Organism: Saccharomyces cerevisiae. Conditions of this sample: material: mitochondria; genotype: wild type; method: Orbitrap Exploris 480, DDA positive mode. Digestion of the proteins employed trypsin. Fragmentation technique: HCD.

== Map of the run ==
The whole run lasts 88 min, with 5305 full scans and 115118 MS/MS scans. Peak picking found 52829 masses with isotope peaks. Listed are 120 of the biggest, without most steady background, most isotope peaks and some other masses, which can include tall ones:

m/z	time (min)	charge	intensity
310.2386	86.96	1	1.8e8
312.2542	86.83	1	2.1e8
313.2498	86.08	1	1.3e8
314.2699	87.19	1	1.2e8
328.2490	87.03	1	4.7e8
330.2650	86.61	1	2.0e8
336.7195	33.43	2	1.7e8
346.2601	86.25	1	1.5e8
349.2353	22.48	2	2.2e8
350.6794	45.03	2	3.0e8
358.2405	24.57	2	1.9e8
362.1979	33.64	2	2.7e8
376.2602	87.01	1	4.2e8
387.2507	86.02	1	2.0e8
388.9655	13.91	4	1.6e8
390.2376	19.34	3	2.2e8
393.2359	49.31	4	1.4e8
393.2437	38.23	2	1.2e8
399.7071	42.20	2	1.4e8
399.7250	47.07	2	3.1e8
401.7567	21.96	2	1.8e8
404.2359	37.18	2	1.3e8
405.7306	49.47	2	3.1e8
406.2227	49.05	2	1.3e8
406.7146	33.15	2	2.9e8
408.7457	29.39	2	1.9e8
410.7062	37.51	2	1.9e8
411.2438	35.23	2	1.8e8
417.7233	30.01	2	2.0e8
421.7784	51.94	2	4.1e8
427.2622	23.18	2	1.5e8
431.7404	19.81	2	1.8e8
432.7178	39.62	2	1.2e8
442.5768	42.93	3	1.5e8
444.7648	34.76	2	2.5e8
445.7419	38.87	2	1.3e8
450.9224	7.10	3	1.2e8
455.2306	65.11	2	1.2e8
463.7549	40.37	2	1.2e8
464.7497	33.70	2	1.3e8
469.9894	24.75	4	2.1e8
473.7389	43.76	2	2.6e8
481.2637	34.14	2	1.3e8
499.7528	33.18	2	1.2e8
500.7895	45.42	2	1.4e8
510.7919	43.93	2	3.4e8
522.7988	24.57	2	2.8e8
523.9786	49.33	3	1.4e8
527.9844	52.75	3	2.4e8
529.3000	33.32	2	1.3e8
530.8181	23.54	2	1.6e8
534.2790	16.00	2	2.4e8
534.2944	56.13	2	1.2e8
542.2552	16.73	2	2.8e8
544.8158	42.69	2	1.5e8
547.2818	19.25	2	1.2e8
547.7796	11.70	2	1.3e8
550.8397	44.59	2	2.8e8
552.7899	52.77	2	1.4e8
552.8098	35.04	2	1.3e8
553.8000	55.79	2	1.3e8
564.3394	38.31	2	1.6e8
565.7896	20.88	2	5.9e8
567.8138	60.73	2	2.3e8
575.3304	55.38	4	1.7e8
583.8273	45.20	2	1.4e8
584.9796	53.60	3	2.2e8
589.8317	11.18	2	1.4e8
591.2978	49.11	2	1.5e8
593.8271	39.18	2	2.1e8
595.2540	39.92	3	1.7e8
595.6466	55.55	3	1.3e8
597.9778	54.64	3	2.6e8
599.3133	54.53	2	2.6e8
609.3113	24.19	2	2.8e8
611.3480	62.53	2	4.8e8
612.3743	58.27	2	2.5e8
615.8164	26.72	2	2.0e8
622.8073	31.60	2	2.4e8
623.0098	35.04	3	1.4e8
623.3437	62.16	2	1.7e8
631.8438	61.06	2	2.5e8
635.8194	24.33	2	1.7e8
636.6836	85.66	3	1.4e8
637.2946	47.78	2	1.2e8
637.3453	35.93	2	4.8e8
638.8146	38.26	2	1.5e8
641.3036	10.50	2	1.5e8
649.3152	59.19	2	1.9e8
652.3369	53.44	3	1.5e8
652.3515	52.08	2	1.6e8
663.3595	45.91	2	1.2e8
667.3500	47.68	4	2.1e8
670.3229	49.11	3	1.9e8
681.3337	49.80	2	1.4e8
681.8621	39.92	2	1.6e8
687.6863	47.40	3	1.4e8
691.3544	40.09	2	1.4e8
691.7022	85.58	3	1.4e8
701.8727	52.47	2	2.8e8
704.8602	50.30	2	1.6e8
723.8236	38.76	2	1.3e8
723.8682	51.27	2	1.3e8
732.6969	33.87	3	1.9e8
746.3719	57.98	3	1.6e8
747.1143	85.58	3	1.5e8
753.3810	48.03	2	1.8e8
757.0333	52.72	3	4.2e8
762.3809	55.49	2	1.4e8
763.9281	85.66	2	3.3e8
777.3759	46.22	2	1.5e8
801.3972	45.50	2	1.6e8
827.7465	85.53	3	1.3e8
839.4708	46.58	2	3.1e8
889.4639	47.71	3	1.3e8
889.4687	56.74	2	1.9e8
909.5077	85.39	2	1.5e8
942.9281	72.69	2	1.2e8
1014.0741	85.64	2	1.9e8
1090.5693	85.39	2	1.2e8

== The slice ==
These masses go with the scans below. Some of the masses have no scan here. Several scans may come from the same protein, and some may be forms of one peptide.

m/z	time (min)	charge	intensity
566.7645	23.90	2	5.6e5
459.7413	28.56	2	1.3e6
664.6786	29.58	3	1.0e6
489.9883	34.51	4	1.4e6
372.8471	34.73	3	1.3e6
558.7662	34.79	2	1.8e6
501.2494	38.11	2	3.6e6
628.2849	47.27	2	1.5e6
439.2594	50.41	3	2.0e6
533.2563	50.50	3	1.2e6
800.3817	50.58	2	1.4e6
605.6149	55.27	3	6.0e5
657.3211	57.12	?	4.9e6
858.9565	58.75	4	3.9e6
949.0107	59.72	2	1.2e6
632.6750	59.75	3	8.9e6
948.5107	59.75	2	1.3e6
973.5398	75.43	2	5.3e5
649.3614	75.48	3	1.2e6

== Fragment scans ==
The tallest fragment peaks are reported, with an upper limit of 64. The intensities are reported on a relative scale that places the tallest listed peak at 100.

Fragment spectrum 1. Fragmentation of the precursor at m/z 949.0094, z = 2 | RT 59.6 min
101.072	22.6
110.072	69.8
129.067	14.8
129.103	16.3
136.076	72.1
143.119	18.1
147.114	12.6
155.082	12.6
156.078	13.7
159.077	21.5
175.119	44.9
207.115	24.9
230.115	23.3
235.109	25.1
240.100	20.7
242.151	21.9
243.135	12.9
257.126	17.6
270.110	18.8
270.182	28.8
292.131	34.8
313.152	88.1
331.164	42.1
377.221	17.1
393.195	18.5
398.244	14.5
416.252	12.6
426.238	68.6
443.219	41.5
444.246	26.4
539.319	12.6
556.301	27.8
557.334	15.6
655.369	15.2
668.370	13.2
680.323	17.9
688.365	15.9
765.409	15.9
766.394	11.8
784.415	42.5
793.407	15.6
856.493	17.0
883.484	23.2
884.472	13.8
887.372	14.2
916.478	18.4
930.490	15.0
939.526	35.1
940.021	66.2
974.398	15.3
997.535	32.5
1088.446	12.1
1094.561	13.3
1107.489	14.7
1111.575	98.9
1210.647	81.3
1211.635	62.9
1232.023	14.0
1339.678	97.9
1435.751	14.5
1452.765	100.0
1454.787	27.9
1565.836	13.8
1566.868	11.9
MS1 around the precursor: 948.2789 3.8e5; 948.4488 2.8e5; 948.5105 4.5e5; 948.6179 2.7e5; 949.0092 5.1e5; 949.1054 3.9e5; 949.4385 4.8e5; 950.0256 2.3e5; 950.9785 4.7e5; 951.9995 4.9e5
Best match: SAATILEVNNVEVIMHR isolated at M+1
Probability: 0.99
From: Large ribosomal subunit protein uL3m (MRPL9, P31334)
Interpreted peaks: H immonium = 110.072; b2 = 159.077; y1 = 175.119; b3 = 230.115; internal-LE = 243.135; b4-H2O = 313.152; b4 = 331.164; a5 = 416.252; b5-H2O = 426.238; y3 = 443.219; b5 = 444.246; b6-H2O = 539.319; y4 = 556.301; b6 = 557.334; y5 = 655.369; b7-H2O = 668.370; y6-H2O = 766.394; y6 = 784.415; y7 = 883.484; y8 = 997.535; y9-NH3 = 1094.561; y9 = 1111.575; y10 = 1210.647; y11 = 1339.678; b14-H2O = 1435.751; y12 = 1452.765; y13 = 1565.836

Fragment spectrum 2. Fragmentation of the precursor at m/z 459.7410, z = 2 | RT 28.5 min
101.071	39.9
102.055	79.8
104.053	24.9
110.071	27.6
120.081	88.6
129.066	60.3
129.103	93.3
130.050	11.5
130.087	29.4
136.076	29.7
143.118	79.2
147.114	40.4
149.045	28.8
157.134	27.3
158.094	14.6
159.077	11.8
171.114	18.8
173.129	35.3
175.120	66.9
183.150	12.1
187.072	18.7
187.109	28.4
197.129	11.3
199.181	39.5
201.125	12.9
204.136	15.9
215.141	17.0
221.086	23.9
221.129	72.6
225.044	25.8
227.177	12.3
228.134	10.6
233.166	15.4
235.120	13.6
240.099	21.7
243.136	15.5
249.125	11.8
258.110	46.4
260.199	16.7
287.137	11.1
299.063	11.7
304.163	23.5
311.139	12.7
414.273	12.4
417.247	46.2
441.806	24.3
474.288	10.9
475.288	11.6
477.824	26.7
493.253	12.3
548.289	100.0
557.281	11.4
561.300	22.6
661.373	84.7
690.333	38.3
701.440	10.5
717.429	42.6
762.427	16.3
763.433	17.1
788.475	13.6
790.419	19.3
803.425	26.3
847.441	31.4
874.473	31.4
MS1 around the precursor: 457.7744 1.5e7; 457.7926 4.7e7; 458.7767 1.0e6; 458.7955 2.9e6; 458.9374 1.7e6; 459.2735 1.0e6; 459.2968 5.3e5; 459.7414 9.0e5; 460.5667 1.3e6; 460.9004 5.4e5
Best match: AGELMIER
Probability: 0.99
From: ABC1 family protein YPL109C, mitochondrial (YPL109C, Q02981)
Interpreted peaks: a2 = 101.071; E immonium = 102.055; M immonium = 104.053; b2 = 129.066; y1-NH3 = 158.094; y1 = 175.120; b3-H2O = 240.099; b3 = 258.110; y2-NH3 = 287.137; y2 = 304.163; y3 = 417.247; y4 = 548.289; y5 = 661.373; y6 = 790.419; y7 = 847.441

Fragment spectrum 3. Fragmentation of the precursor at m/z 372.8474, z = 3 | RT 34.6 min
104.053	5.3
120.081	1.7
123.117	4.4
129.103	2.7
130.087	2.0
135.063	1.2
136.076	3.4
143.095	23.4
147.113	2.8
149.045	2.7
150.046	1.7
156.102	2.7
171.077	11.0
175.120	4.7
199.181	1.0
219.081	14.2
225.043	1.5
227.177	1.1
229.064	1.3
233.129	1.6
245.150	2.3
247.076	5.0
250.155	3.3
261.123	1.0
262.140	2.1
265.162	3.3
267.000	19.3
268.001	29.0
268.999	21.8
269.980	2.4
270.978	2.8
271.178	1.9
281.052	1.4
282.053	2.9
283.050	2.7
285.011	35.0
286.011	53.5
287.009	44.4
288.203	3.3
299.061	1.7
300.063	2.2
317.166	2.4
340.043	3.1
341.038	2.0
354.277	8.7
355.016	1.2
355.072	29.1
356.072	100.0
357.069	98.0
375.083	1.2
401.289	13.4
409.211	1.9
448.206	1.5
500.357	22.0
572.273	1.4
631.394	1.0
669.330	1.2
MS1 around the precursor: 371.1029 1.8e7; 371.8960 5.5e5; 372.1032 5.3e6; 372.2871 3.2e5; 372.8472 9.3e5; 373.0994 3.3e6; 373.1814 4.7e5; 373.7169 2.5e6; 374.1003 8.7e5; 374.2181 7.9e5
Best match: KGMMPYFDK
Probability: 0.90
From: Large ribosomal subunit protein uL3m (MRPL9, P31334)
Interpreted peaks: M immonium = 104.053; F immonium = 120.081; y1-H2O = 129.103; y1-NH3 = 130.087; Y immonium = 136.076; y1 = 147.113; y2 = 262.140; b3 = 317.166; y3 = 409.211; b4 = 448.206; y4 = 572.273; y5 = 669.330

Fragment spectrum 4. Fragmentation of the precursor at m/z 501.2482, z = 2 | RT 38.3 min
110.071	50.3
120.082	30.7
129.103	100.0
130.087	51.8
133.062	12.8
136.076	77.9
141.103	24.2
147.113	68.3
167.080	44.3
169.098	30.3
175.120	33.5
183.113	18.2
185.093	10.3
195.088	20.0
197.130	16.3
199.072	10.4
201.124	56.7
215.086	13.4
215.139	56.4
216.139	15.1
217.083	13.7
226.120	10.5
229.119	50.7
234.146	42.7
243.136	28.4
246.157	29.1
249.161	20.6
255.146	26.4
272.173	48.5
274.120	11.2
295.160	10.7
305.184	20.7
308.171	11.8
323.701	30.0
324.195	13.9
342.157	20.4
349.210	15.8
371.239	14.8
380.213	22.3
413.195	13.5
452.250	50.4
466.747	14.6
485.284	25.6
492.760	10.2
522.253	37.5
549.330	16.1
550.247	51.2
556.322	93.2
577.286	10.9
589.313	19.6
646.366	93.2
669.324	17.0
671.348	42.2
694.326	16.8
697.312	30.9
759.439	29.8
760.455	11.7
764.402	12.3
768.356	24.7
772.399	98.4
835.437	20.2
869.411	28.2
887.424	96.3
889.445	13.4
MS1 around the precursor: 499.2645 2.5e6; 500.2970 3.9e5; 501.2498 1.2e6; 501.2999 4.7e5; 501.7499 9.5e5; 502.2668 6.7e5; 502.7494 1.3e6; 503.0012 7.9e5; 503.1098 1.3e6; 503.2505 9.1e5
Best match: (-17.03)-QMLGHFASK
Probability: 0.99
From: Large ribosomal subunit protein uL3m (MRPL9, P31334)
Interpreted peaks: H immonium = 110.071; F immonium = 120.082; y1-H2O = 129.103; y1-NH3 = 130.087; y1 = 147.113; a2 = 215.086; y2 = 234.146; y5++ = 295.160; y3 = 305.184; internal-LGH = 308.171; internal-GHF = 342.157; y7++ = 380.213; internal-GHFA = 413.195; y4 = 452.250; a5 = 522.253; b5 = 550.247; y5 = 589.313; a6 = 669.324; b6 = 697.312; b7 = 768.356

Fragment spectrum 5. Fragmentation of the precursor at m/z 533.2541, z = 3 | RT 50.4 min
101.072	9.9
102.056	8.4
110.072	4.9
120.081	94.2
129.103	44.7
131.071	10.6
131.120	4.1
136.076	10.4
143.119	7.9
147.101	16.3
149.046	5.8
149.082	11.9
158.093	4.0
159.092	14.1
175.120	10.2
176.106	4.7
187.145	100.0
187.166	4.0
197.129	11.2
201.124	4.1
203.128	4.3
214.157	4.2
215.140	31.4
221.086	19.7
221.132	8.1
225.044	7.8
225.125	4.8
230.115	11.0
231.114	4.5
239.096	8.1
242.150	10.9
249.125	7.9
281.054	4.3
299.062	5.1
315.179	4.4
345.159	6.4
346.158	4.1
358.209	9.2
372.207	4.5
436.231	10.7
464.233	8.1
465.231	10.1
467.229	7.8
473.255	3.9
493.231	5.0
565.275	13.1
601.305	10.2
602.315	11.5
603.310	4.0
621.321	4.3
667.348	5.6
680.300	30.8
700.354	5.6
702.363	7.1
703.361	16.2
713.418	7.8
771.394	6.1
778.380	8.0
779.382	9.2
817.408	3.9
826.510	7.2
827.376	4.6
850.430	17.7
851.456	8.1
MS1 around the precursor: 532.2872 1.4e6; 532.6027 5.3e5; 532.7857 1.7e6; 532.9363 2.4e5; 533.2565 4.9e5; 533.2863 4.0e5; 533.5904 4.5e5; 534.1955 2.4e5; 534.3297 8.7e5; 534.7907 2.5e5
Best match: VDKIEDAFDEFNR
Probability: 0.90
From: ABC1 family protein YPL109C, mitochondrial (YPL109C, Q02981)
Interpreted peaks: E immonium = 102.056; F immonium = 120.081; y1-NH3 = 158.093; y1 = 175.120; y3 = 436.231; y4 = 565.275; y5 = 680.300; b6 = 700.354; b7 = 771.394; y6 = 827.376

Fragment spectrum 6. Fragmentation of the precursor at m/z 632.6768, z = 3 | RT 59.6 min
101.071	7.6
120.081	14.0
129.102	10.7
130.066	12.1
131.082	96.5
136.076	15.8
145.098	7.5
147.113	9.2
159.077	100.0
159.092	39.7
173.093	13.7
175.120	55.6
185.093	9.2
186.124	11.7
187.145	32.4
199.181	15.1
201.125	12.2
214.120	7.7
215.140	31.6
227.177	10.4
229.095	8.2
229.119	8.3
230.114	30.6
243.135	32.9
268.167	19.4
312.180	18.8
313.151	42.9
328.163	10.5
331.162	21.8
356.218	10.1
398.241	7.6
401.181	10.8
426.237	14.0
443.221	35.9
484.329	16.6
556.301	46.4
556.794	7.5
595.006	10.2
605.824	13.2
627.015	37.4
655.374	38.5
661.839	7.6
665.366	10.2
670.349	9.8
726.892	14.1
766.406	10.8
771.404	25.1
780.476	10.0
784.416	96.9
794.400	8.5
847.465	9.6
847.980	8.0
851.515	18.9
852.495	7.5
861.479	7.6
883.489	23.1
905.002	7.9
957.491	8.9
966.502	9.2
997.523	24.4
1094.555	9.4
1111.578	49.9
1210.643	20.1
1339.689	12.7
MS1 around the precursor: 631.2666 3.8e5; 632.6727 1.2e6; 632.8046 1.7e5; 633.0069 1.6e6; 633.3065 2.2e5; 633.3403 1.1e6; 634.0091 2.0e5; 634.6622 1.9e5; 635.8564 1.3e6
Best match: SAATILEVNNVEVIMHR
Probability: 0.99
From: Large ribosomal subunit protein uL3m (MRPL9, P31334)
Interpreted peaks: a2 = 131.082; internal-AT-CO = 145.098; b2 = 159.077; internal-AT = 173.093; y1 = 175.120; internal-VN-CO = 186.124; internal-TI-CO = 187.145; internal-IL-CO = 199.181; internal-EV-CO = 201.125; internal-VN = 214.120; internal-TI = 215.140; internal-IL = 227.177; internal-NN = 229.095; internal-EV = 229.119; b3 = 230.114; internal-LE = 243.135; y2 = 312.180; b4-H2O = 313.151; internal-VNN = 328.163; b4 = 331.162; internal-ILE = 356.218; b5-H2O = 426.237; y3 = 443.221; y4 = 556.301; y10++ = 605.824; y5 = 655.374; y11-NH3++ = 661.839; y11++ = 670.349; y12++ = 726.892; y6-H2O = 766.406; y6 = 784.416; y7 = 883.489; y16++ = 905.002; y8 = 997.523; y9-NH3 = 1094.555; y9 = 1111.578; y10 = 1210.643; y11 = 1339.689

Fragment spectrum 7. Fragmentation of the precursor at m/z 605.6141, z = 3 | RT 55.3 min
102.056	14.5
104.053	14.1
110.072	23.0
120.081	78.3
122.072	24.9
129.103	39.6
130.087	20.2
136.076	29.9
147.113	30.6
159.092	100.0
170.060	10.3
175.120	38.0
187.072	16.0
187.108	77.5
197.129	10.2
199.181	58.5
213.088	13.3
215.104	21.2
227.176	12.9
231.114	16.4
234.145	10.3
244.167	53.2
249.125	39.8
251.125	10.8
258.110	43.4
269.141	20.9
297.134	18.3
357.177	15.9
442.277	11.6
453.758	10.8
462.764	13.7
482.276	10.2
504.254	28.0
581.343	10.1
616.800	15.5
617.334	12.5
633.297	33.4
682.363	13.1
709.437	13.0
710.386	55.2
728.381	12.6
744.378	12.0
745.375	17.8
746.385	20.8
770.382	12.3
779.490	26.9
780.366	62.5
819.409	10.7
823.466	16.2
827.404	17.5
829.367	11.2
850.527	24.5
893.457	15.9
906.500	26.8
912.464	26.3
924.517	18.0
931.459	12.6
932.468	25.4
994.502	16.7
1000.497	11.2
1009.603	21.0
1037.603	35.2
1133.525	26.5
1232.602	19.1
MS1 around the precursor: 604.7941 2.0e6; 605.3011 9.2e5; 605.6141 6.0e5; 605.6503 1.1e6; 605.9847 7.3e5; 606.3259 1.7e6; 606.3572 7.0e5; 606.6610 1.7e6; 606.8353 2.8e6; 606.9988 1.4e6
Best match: DVMFEEHVYGLSMEK isolated at M+1
Probability: 0.40
From: ABC1 family protein YPL109C, mitochondrial (YPL109C, Q02981), if the peptide is right
Interpreted peaks: E immonium = 102.056; M immonium = 104.053; H immonium = 110.072; F immonium = 120.081; y1-H2O = 129.103; y1-NH3 = 130.087; Y immonium = 136.076; y1 = 147.113; a2 = 187.108; b2 = 215.104; y7 = 827.404

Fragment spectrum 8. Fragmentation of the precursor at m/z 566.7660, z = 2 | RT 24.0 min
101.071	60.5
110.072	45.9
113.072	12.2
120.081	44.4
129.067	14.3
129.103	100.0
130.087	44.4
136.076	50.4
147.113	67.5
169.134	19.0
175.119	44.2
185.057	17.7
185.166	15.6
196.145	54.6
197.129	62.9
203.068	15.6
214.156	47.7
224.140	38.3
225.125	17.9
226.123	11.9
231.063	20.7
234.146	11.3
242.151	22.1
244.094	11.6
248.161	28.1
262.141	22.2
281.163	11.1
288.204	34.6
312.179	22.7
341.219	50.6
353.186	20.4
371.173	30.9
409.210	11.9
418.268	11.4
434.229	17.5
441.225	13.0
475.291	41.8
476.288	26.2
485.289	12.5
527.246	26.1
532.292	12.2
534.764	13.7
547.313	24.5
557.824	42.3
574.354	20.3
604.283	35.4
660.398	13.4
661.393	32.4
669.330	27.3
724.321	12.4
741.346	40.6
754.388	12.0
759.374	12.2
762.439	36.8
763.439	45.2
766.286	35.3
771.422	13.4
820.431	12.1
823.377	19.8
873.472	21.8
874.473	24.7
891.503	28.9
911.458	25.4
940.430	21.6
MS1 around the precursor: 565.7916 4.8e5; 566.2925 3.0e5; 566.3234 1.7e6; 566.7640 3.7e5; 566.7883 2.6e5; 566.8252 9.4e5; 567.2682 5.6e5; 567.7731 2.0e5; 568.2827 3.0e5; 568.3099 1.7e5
Compared with scan 3, this peptide measures about 16.00 Da heavier. Shared peaks include that scan's y1, y2, y3 and y5.
Best match: KGMM(+15.99)PYFDK
Probability: 0.50
Other contenders: KGM(+15.99)MPYFDK (0.50)
The site of the modification is ambiguous.
From: Large ribosomal subunit protein uL3m (MRPL9, P31334)
Interpreted peaks (top candidate): F immonium = 120.081; y1-H2O = 129.103; y1-NH3 = 130.087; Y immonium = 136.076; y1 = 147.113; y2 = 262.141; y3 = 409.210; precursor-CH4SO++ = 534.764; y5 = 669.330; b6 = 724.321; y8-CH4SO = 940.430
Looks chimeric with: QLQTSVGGLTK (2+), giving b2 = 242.151; y2 = 248.161; y4 = 418.268; y5 = 475.291; y7 = 661.393; y8 = 762.439

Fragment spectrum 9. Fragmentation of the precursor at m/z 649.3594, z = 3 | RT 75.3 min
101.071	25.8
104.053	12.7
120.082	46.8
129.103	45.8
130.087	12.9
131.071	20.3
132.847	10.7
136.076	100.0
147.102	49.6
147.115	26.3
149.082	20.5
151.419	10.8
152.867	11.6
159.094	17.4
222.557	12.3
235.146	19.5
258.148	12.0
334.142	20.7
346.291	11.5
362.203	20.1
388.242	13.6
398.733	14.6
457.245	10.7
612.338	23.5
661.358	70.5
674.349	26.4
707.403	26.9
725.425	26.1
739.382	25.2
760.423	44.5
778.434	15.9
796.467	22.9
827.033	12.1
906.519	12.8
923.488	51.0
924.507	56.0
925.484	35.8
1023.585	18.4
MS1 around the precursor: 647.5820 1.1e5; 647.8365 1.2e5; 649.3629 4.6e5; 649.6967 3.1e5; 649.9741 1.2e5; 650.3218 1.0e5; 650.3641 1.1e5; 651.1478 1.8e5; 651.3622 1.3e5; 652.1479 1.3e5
Best match: TPIGVGSIAQVYVGELSQK
Probability: 0.98
From: ABC1 family protein YPL109C, mitochondrial (YPL109C, Q02981)
Interpreted peaks: Q immonium = 101.071; y1-H2O = 129.103; y1-NH3 = 130.087; Y immonium = 136.076; y1 = 147.115; y2-NH3 = 258.148; y3 = 362.203; b7 = 612.338; y6 = 661.358; b8-H2O = 707.403; b8 = 725.425; y7 = 760.423; b9-H2O = 778.434; b9 = 796.467; b10-H2O = 906.519; y8 = 923.488; b10 = 924.507; b11 = 1023.585

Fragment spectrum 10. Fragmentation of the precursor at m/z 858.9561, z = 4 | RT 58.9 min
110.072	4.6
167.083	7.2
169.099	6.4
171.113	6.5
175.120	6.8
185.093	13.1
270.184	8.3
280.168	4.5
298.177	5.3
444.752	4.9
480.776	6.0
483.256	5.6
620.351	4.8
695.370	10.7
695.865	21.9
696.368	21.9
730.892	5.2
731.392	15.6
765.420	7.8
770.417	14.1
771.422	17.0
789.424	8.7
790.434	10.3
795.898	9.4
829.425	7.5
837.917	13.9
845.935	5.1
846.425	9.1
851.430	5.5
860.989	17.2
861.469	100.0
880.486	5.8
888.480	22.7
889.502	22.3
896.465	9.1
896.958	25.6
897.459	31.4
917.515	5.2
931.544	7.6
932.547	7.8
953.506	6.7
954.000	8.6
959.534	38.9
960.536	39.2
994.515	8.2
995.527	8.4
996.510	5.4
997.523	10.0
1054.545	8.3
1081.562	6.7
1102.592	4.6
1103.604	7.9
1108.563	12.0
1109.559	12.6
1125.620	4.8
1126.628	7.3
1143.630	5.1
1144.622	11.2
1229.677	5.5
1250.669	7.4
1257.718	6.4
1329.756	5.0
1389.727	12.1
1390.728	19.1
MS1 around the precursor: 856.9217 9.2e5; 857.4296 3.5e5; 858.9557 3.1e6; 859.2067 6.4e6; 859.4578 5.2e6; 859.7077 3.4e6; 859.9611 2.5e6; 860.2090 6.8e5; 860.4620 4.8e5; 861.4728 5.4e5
Best match: SSTRPFLVAPSIANSITTEAPAINHSPELANAR
Probability: 0.90
From: Large ribosomal subunit protein uL3m (MRPL9, P31334)
Interpreted peaks: H immonium = 110.072; y1 = 175.120; internal-PSI-H2O = 280.168; internal-PSI = 298.177; b8++ = 444.752; internal-PSIAN = 483.256; b12-NH3++ = 620.351; y13++ = 695.370; y14++ = 730.892; y7 = 770.417; b7-H2O = 771.422; b7 = 789.424; y16++ = 845.935; b8 = 888.480; y17++ = 896.465; a9 = 931.544; a9 M+1 = 932.547; b9 = 959.534; b9 M+1 = 960.536; y9 = 994.515; y9 M+1 = 995.527; y19++ = 996.510; y10 = 1108.563; y10 M+1 = 1109.559; b11-H2O = 1125.620; b11 = 1143.630; y13 = 1389.727; y13 M+1 = 1390.728

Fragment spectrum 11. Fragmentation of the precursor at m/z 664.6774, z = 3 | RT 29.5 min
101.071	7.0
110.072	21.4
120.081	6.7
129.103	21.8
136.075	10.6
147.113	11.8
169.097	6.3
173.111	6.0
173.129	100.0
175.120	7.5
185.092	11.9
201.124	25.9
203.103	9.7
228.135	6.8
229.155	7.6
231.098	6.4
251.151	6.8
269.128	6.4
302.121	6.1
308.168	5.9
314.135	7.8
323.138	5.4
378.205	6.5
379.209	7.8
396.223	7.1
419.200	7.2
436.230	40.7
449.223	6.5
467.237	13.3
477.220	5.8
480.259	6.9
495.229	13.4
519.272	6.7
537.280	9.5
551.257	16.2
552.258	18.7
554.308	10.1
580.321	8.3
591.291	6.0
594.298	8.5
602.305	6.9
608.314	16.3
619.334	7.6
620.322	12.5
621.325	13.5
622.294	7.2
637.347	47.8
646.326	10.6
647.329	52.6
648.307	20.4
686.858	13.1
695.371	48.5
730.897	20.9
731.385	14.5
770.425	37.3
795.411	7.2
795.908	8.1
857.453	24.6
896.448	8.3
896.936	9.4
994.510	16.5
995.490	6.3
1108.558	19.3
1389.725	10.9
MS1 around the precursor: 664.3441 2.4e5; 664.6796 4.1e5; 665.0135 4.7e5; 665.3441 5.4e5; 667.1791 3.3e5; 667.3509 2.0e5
Compared with scan 10, this peptide measures about 1440.78 Da lighter. Shared peaks include that scan's y1, y7, y9, y10, y13, y13++, y14++ and y17++.
Best match: SITTEAPAINHSPELANAR
Probability: 0.99
From: Large ribosomal subunit protein uL3m (MRPL9, P31334)
Interpreted peaks: H immonium = 110.072; a2 = 173.129; y1 = 175.120; b2 = 201.124; internal-SPE = 314.135; internal-AINH = 436.230; internal-PAINHS = 620.322; y13-NH3++ = 686.858; y13++ = 695.371; y14++ = 730.897; y7 = 770.425; y15++ = 795.411; y15++ M+1 = 795.908; y8 = 857.453; y17++ = 896.448; y9 = 994.510; y10 = 1108.558; y13 = 1389.725

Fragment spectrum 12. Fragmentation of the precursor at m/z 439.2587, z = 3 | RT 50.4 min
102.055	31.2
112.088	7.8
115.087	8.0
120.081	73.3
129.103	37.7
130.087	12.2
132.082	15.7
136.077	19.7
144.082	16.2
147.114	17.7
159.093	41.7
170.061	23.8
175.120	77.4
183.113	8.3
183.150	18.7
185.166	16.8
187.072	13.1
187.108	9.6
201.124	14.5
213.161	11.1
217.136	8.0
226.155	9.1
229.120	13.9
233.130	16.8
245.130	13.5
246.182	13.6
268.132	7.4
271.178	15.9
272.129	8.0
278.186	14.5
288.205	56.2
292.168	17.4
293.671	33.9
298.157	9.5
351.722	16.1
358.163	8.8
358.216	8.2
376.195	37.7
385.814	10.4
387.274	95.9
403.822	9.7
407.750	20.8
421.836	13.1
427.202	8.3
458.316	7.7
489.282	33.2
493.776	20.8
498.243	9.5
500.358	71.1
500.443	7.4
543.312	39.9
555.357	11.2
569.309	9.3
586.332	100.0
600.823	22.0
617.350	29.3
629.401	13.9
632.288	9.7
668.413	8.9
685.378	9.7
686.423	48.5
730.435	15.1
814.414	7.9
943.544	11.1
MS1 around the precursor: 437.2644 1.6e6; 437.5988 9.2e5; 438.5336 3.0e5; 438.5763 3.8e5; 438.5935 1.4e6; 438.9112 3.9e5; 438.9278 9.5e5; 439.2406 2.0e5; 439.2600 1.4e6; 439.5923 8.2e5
Best match: FPKPFLPLSNR
Probability: 0.99
From: ABC1 family protein YPL109C, mitochondrial (YPL109C, Q02981)
Interpreted peaks: R-NH3 immonium = 112.088; F immonium = 120.081; y1 = 175.120; a2 = 217.136; b2 = 245.130; y5++ = 293.671; internal-PFL = 358.216; y3 = 376.195; y4 = 489.282; y5-NH3 = 569.309; y5 = 586.332; b5 = 617.350; b6 = 730.435; y8 = 943.544

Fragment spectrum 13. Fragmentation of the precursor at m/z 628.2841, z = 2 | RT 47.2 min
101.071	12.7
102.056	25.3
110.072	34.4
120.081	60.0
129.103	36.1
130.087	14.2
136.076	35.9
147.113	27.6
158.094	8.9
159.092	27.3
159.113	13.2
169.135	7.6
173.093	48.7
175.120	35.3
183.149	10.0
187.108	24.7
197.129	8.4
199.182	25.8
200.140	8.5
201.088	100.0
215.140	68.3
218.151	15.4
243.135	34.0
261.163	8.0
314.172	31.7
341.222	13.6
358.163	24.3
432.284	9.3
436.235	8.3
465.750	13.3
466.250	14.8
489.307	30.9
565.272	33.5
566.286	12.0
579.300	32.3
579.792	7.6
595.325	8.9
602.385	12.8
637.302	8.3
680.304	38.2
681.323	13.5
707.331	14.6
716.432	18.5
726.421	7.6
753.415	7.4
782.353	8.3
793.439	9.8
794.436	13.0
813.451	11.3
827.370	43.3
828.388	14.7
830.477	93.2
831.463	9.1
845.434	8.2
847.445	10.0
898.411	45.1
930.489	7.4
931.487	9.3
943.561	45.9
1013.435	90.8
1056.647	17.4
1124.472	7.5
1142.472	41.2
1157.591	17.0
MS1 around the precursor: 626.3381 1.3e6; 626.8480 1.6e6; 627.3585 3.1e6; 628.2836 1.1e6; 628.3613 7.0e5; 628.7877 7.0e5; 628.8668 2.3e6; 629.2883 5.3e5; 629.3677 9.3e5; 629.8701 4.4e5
Compared with scan 5, this peptide measures about 342.19 Da lighter. Shared peaks include scan 5's y1, y3, y4, y5 and y6. Moved by the same mass: that scan's b6 to 358.163 (b3 here).
Best match: IEDAFDEFNR
Probability: 0.99
From: ABC1 family protein YPL109C, mitochondrial (YPL109C, Q02981)
Interpreted peaks: E immonium = 102.056; F immonium = 120.081; y1-NH3 = 158.094; y1 = 175.120; a2 = 215.140; b2 = 243.135; b3 = 358.163; y3 = 436.235; y4 = 565.272; y5 = 680.304; y6 = 827.370; y7 = 898.411; y8 = 1013.435; y9-H2O = 1124.472; y9 = 1142.472

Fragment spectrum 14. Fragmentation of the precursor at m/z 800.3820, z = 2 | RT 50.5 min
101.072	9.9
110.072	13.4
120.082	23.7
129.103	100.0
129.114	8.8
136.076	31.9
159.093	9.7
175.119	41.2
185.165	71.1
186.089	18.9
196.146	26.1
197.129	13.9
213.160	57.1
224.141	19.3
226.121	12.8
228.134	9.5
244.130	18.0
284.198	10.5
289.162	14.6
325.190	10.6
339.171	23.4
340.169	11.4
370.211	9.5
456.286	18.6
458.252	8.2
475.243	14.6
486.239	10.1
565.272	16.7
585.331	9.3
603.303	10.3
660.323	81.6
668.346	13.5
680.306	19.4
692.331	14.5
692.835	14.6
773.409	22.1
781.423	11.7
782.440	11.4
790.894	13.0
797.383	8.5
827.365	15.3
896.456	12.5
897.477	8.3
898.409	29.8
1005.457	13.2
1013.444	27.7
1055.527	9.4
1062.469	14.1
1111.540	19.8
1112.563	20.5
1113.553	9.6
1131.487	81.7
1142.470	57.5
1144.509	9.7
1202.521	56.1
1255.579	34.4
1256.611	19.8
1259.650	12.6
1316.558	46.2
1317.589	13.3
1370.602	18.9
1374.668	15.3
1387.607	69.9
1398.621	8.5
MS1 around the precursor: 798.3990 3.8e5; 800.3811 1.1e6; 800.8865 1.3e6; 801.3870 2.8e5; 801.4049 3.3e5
Best match: VDKIEDAFDEFNR isolated at M+2
Probability: 0.99
From: ABC1 family protein YPL109C, mitochondrial (YPL109C, Q02981)
Interpreted peaks: F immonium = 120.082; R immonium = 129.114; y1 = 175.119; y2 = 289.162; b3-H2O = 325.190; b4 = 456.286; y4 = 565.272; b5 = 585.331; y5 = 680.306; y11++ = 692.331; y11++ M+1 = 692.835; y6 = 827.365; y7 = 898.409; y8 = 1013.444; y9 = 1142.470; b10-H2O = 1144.509; y10 = 1255.579

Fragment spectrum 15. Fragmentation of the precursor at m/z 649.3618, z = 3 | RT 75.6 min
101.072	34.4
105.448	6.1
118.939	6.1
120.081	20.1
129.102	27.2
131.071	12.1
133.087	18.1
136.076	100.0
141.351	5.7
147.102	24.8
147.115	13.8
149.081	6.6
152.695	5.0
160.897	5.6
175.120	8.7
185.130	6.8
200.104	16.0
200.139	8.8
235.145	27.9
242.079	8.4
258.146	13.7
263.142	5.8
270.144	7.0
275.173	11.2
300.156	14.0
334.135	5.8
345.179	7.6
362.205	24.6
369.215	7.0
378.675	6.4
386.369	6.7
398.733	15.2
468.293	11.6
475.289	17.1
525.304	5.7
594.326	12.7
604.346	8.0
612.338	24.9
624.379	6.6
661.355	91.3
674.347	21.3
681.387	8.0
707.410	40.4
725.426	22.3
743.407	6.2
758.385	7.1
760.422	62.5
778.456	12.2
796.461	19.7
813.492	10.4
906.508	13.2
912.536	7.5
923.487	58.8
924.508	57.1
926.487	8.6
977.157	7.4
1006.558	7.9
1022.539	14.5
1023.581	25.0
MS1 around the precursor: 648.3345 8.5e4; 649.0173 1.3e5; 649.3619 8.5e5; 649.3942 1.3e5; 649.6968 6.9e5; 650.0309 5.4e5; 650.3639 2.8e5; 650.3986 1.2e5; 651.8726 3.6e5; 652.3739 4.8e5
Same precursor as scan 9 and at about the same time. The peaks in common include that scan's b8, b9, b11, y1, y3, y6, y7 and y8.
Best match: TPIGVGSIAQVYVGELSQK
Probability: 0.98
From: ABC1 family protein YPL109C, mitochondrial (YPL109C, Q02981)
Interpreted peaks: Q immonium = 101.072; y1-H2O = 129.102; Y immonium = 136.076; y1 = 147.115; internal-IA = 185.130; internal-AQ = 200.104; internal-VY-CO = 235.145; y2-NH3 = 258.146; internal-VY = 263.142; y2 = 275.173; internal-GEL = 300.156; y3-NH3 = 345.179; y3 = 362.205; b4 = 369.215; y4 = 475.289; b6 = 525.304; b7-H2O = 594.326; b7 = 612.338; y6 = 661.355; b8-H2O = 707.410; b8 = 725.426; y7 = 760.422; b9-H2O = 778.456; b9 = 796.461; b10-H2O = 906.508; y8 = 923.487; b11-NH3 = 1006.558; b11 = 1023.581

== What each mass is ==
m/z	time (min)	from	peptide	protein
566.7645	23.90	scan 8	KGMM(+15.99)PYFDK (site uncertain)	MRPL9
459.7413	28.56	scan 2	AGELMIER	YPL109C
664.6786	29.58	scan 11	SITTEAPAINHSPELANAR	MRPL9
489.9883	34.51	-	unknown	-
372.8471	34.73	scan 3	KGMMPYFDK	MRPL9
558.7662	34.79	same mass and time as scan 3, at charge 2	KGMMPYFDK	MRPL9
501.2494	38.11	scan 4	(-17.03)-QMLGHFASK	MRPL9
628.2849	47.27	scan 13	IEDAFDEFNR	YPL109C
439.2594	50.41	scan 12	FPKPFLPLSNR	YPL109C
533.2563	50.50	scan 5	VDKIEDAFDEFNR	YPL109C
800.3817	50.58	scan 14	VDKIEDAFDEFNR isolated at M+2	YPL109C
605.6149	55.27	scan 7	DVMFEEHVYGLSMEK isolated at M+1 (only a guess)	YPL109C, if the peptide is right
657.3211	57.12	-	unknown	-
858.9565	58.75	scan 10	SSTRPFLVAPSIANSITTEAPAINHSPELANAR	MRPL9
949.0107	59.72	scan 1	SAATILEVNNVEVIMHR isolated at M+1	MRPL9
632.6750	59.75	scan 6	SAATILEVNNVEVIMHR	MRPL9
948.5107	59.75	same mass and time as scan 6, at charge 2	SAATILEVNNVEVIMHR	MRPL9
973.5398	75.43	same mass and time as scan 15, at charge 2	TPIGVGSIAQVYVGELSQK	YPL109C
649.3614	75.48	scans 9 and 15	TPIGVGSIAQVYVGELSQK	YPL109C

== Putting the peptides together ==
- Scans 1, 3, 4, 6, 8, 10 and 11: 5 peptides of Large ribosomal subunit protein uL3m (MRPL9, P31334). These scans cover residues 20-52, 66-74, 80-96 and 121-129 of its 269 residues.
- Scans 2, 5, 9, 12, 13, 14 and 15: 5 peptides of ABC1 family protein YPL109C, mitochondrial (YPL109C, Q02981). These scans cover residues 223-254, 349-359 and 507-514 of its 657 residues. Scan 7 may belong here too.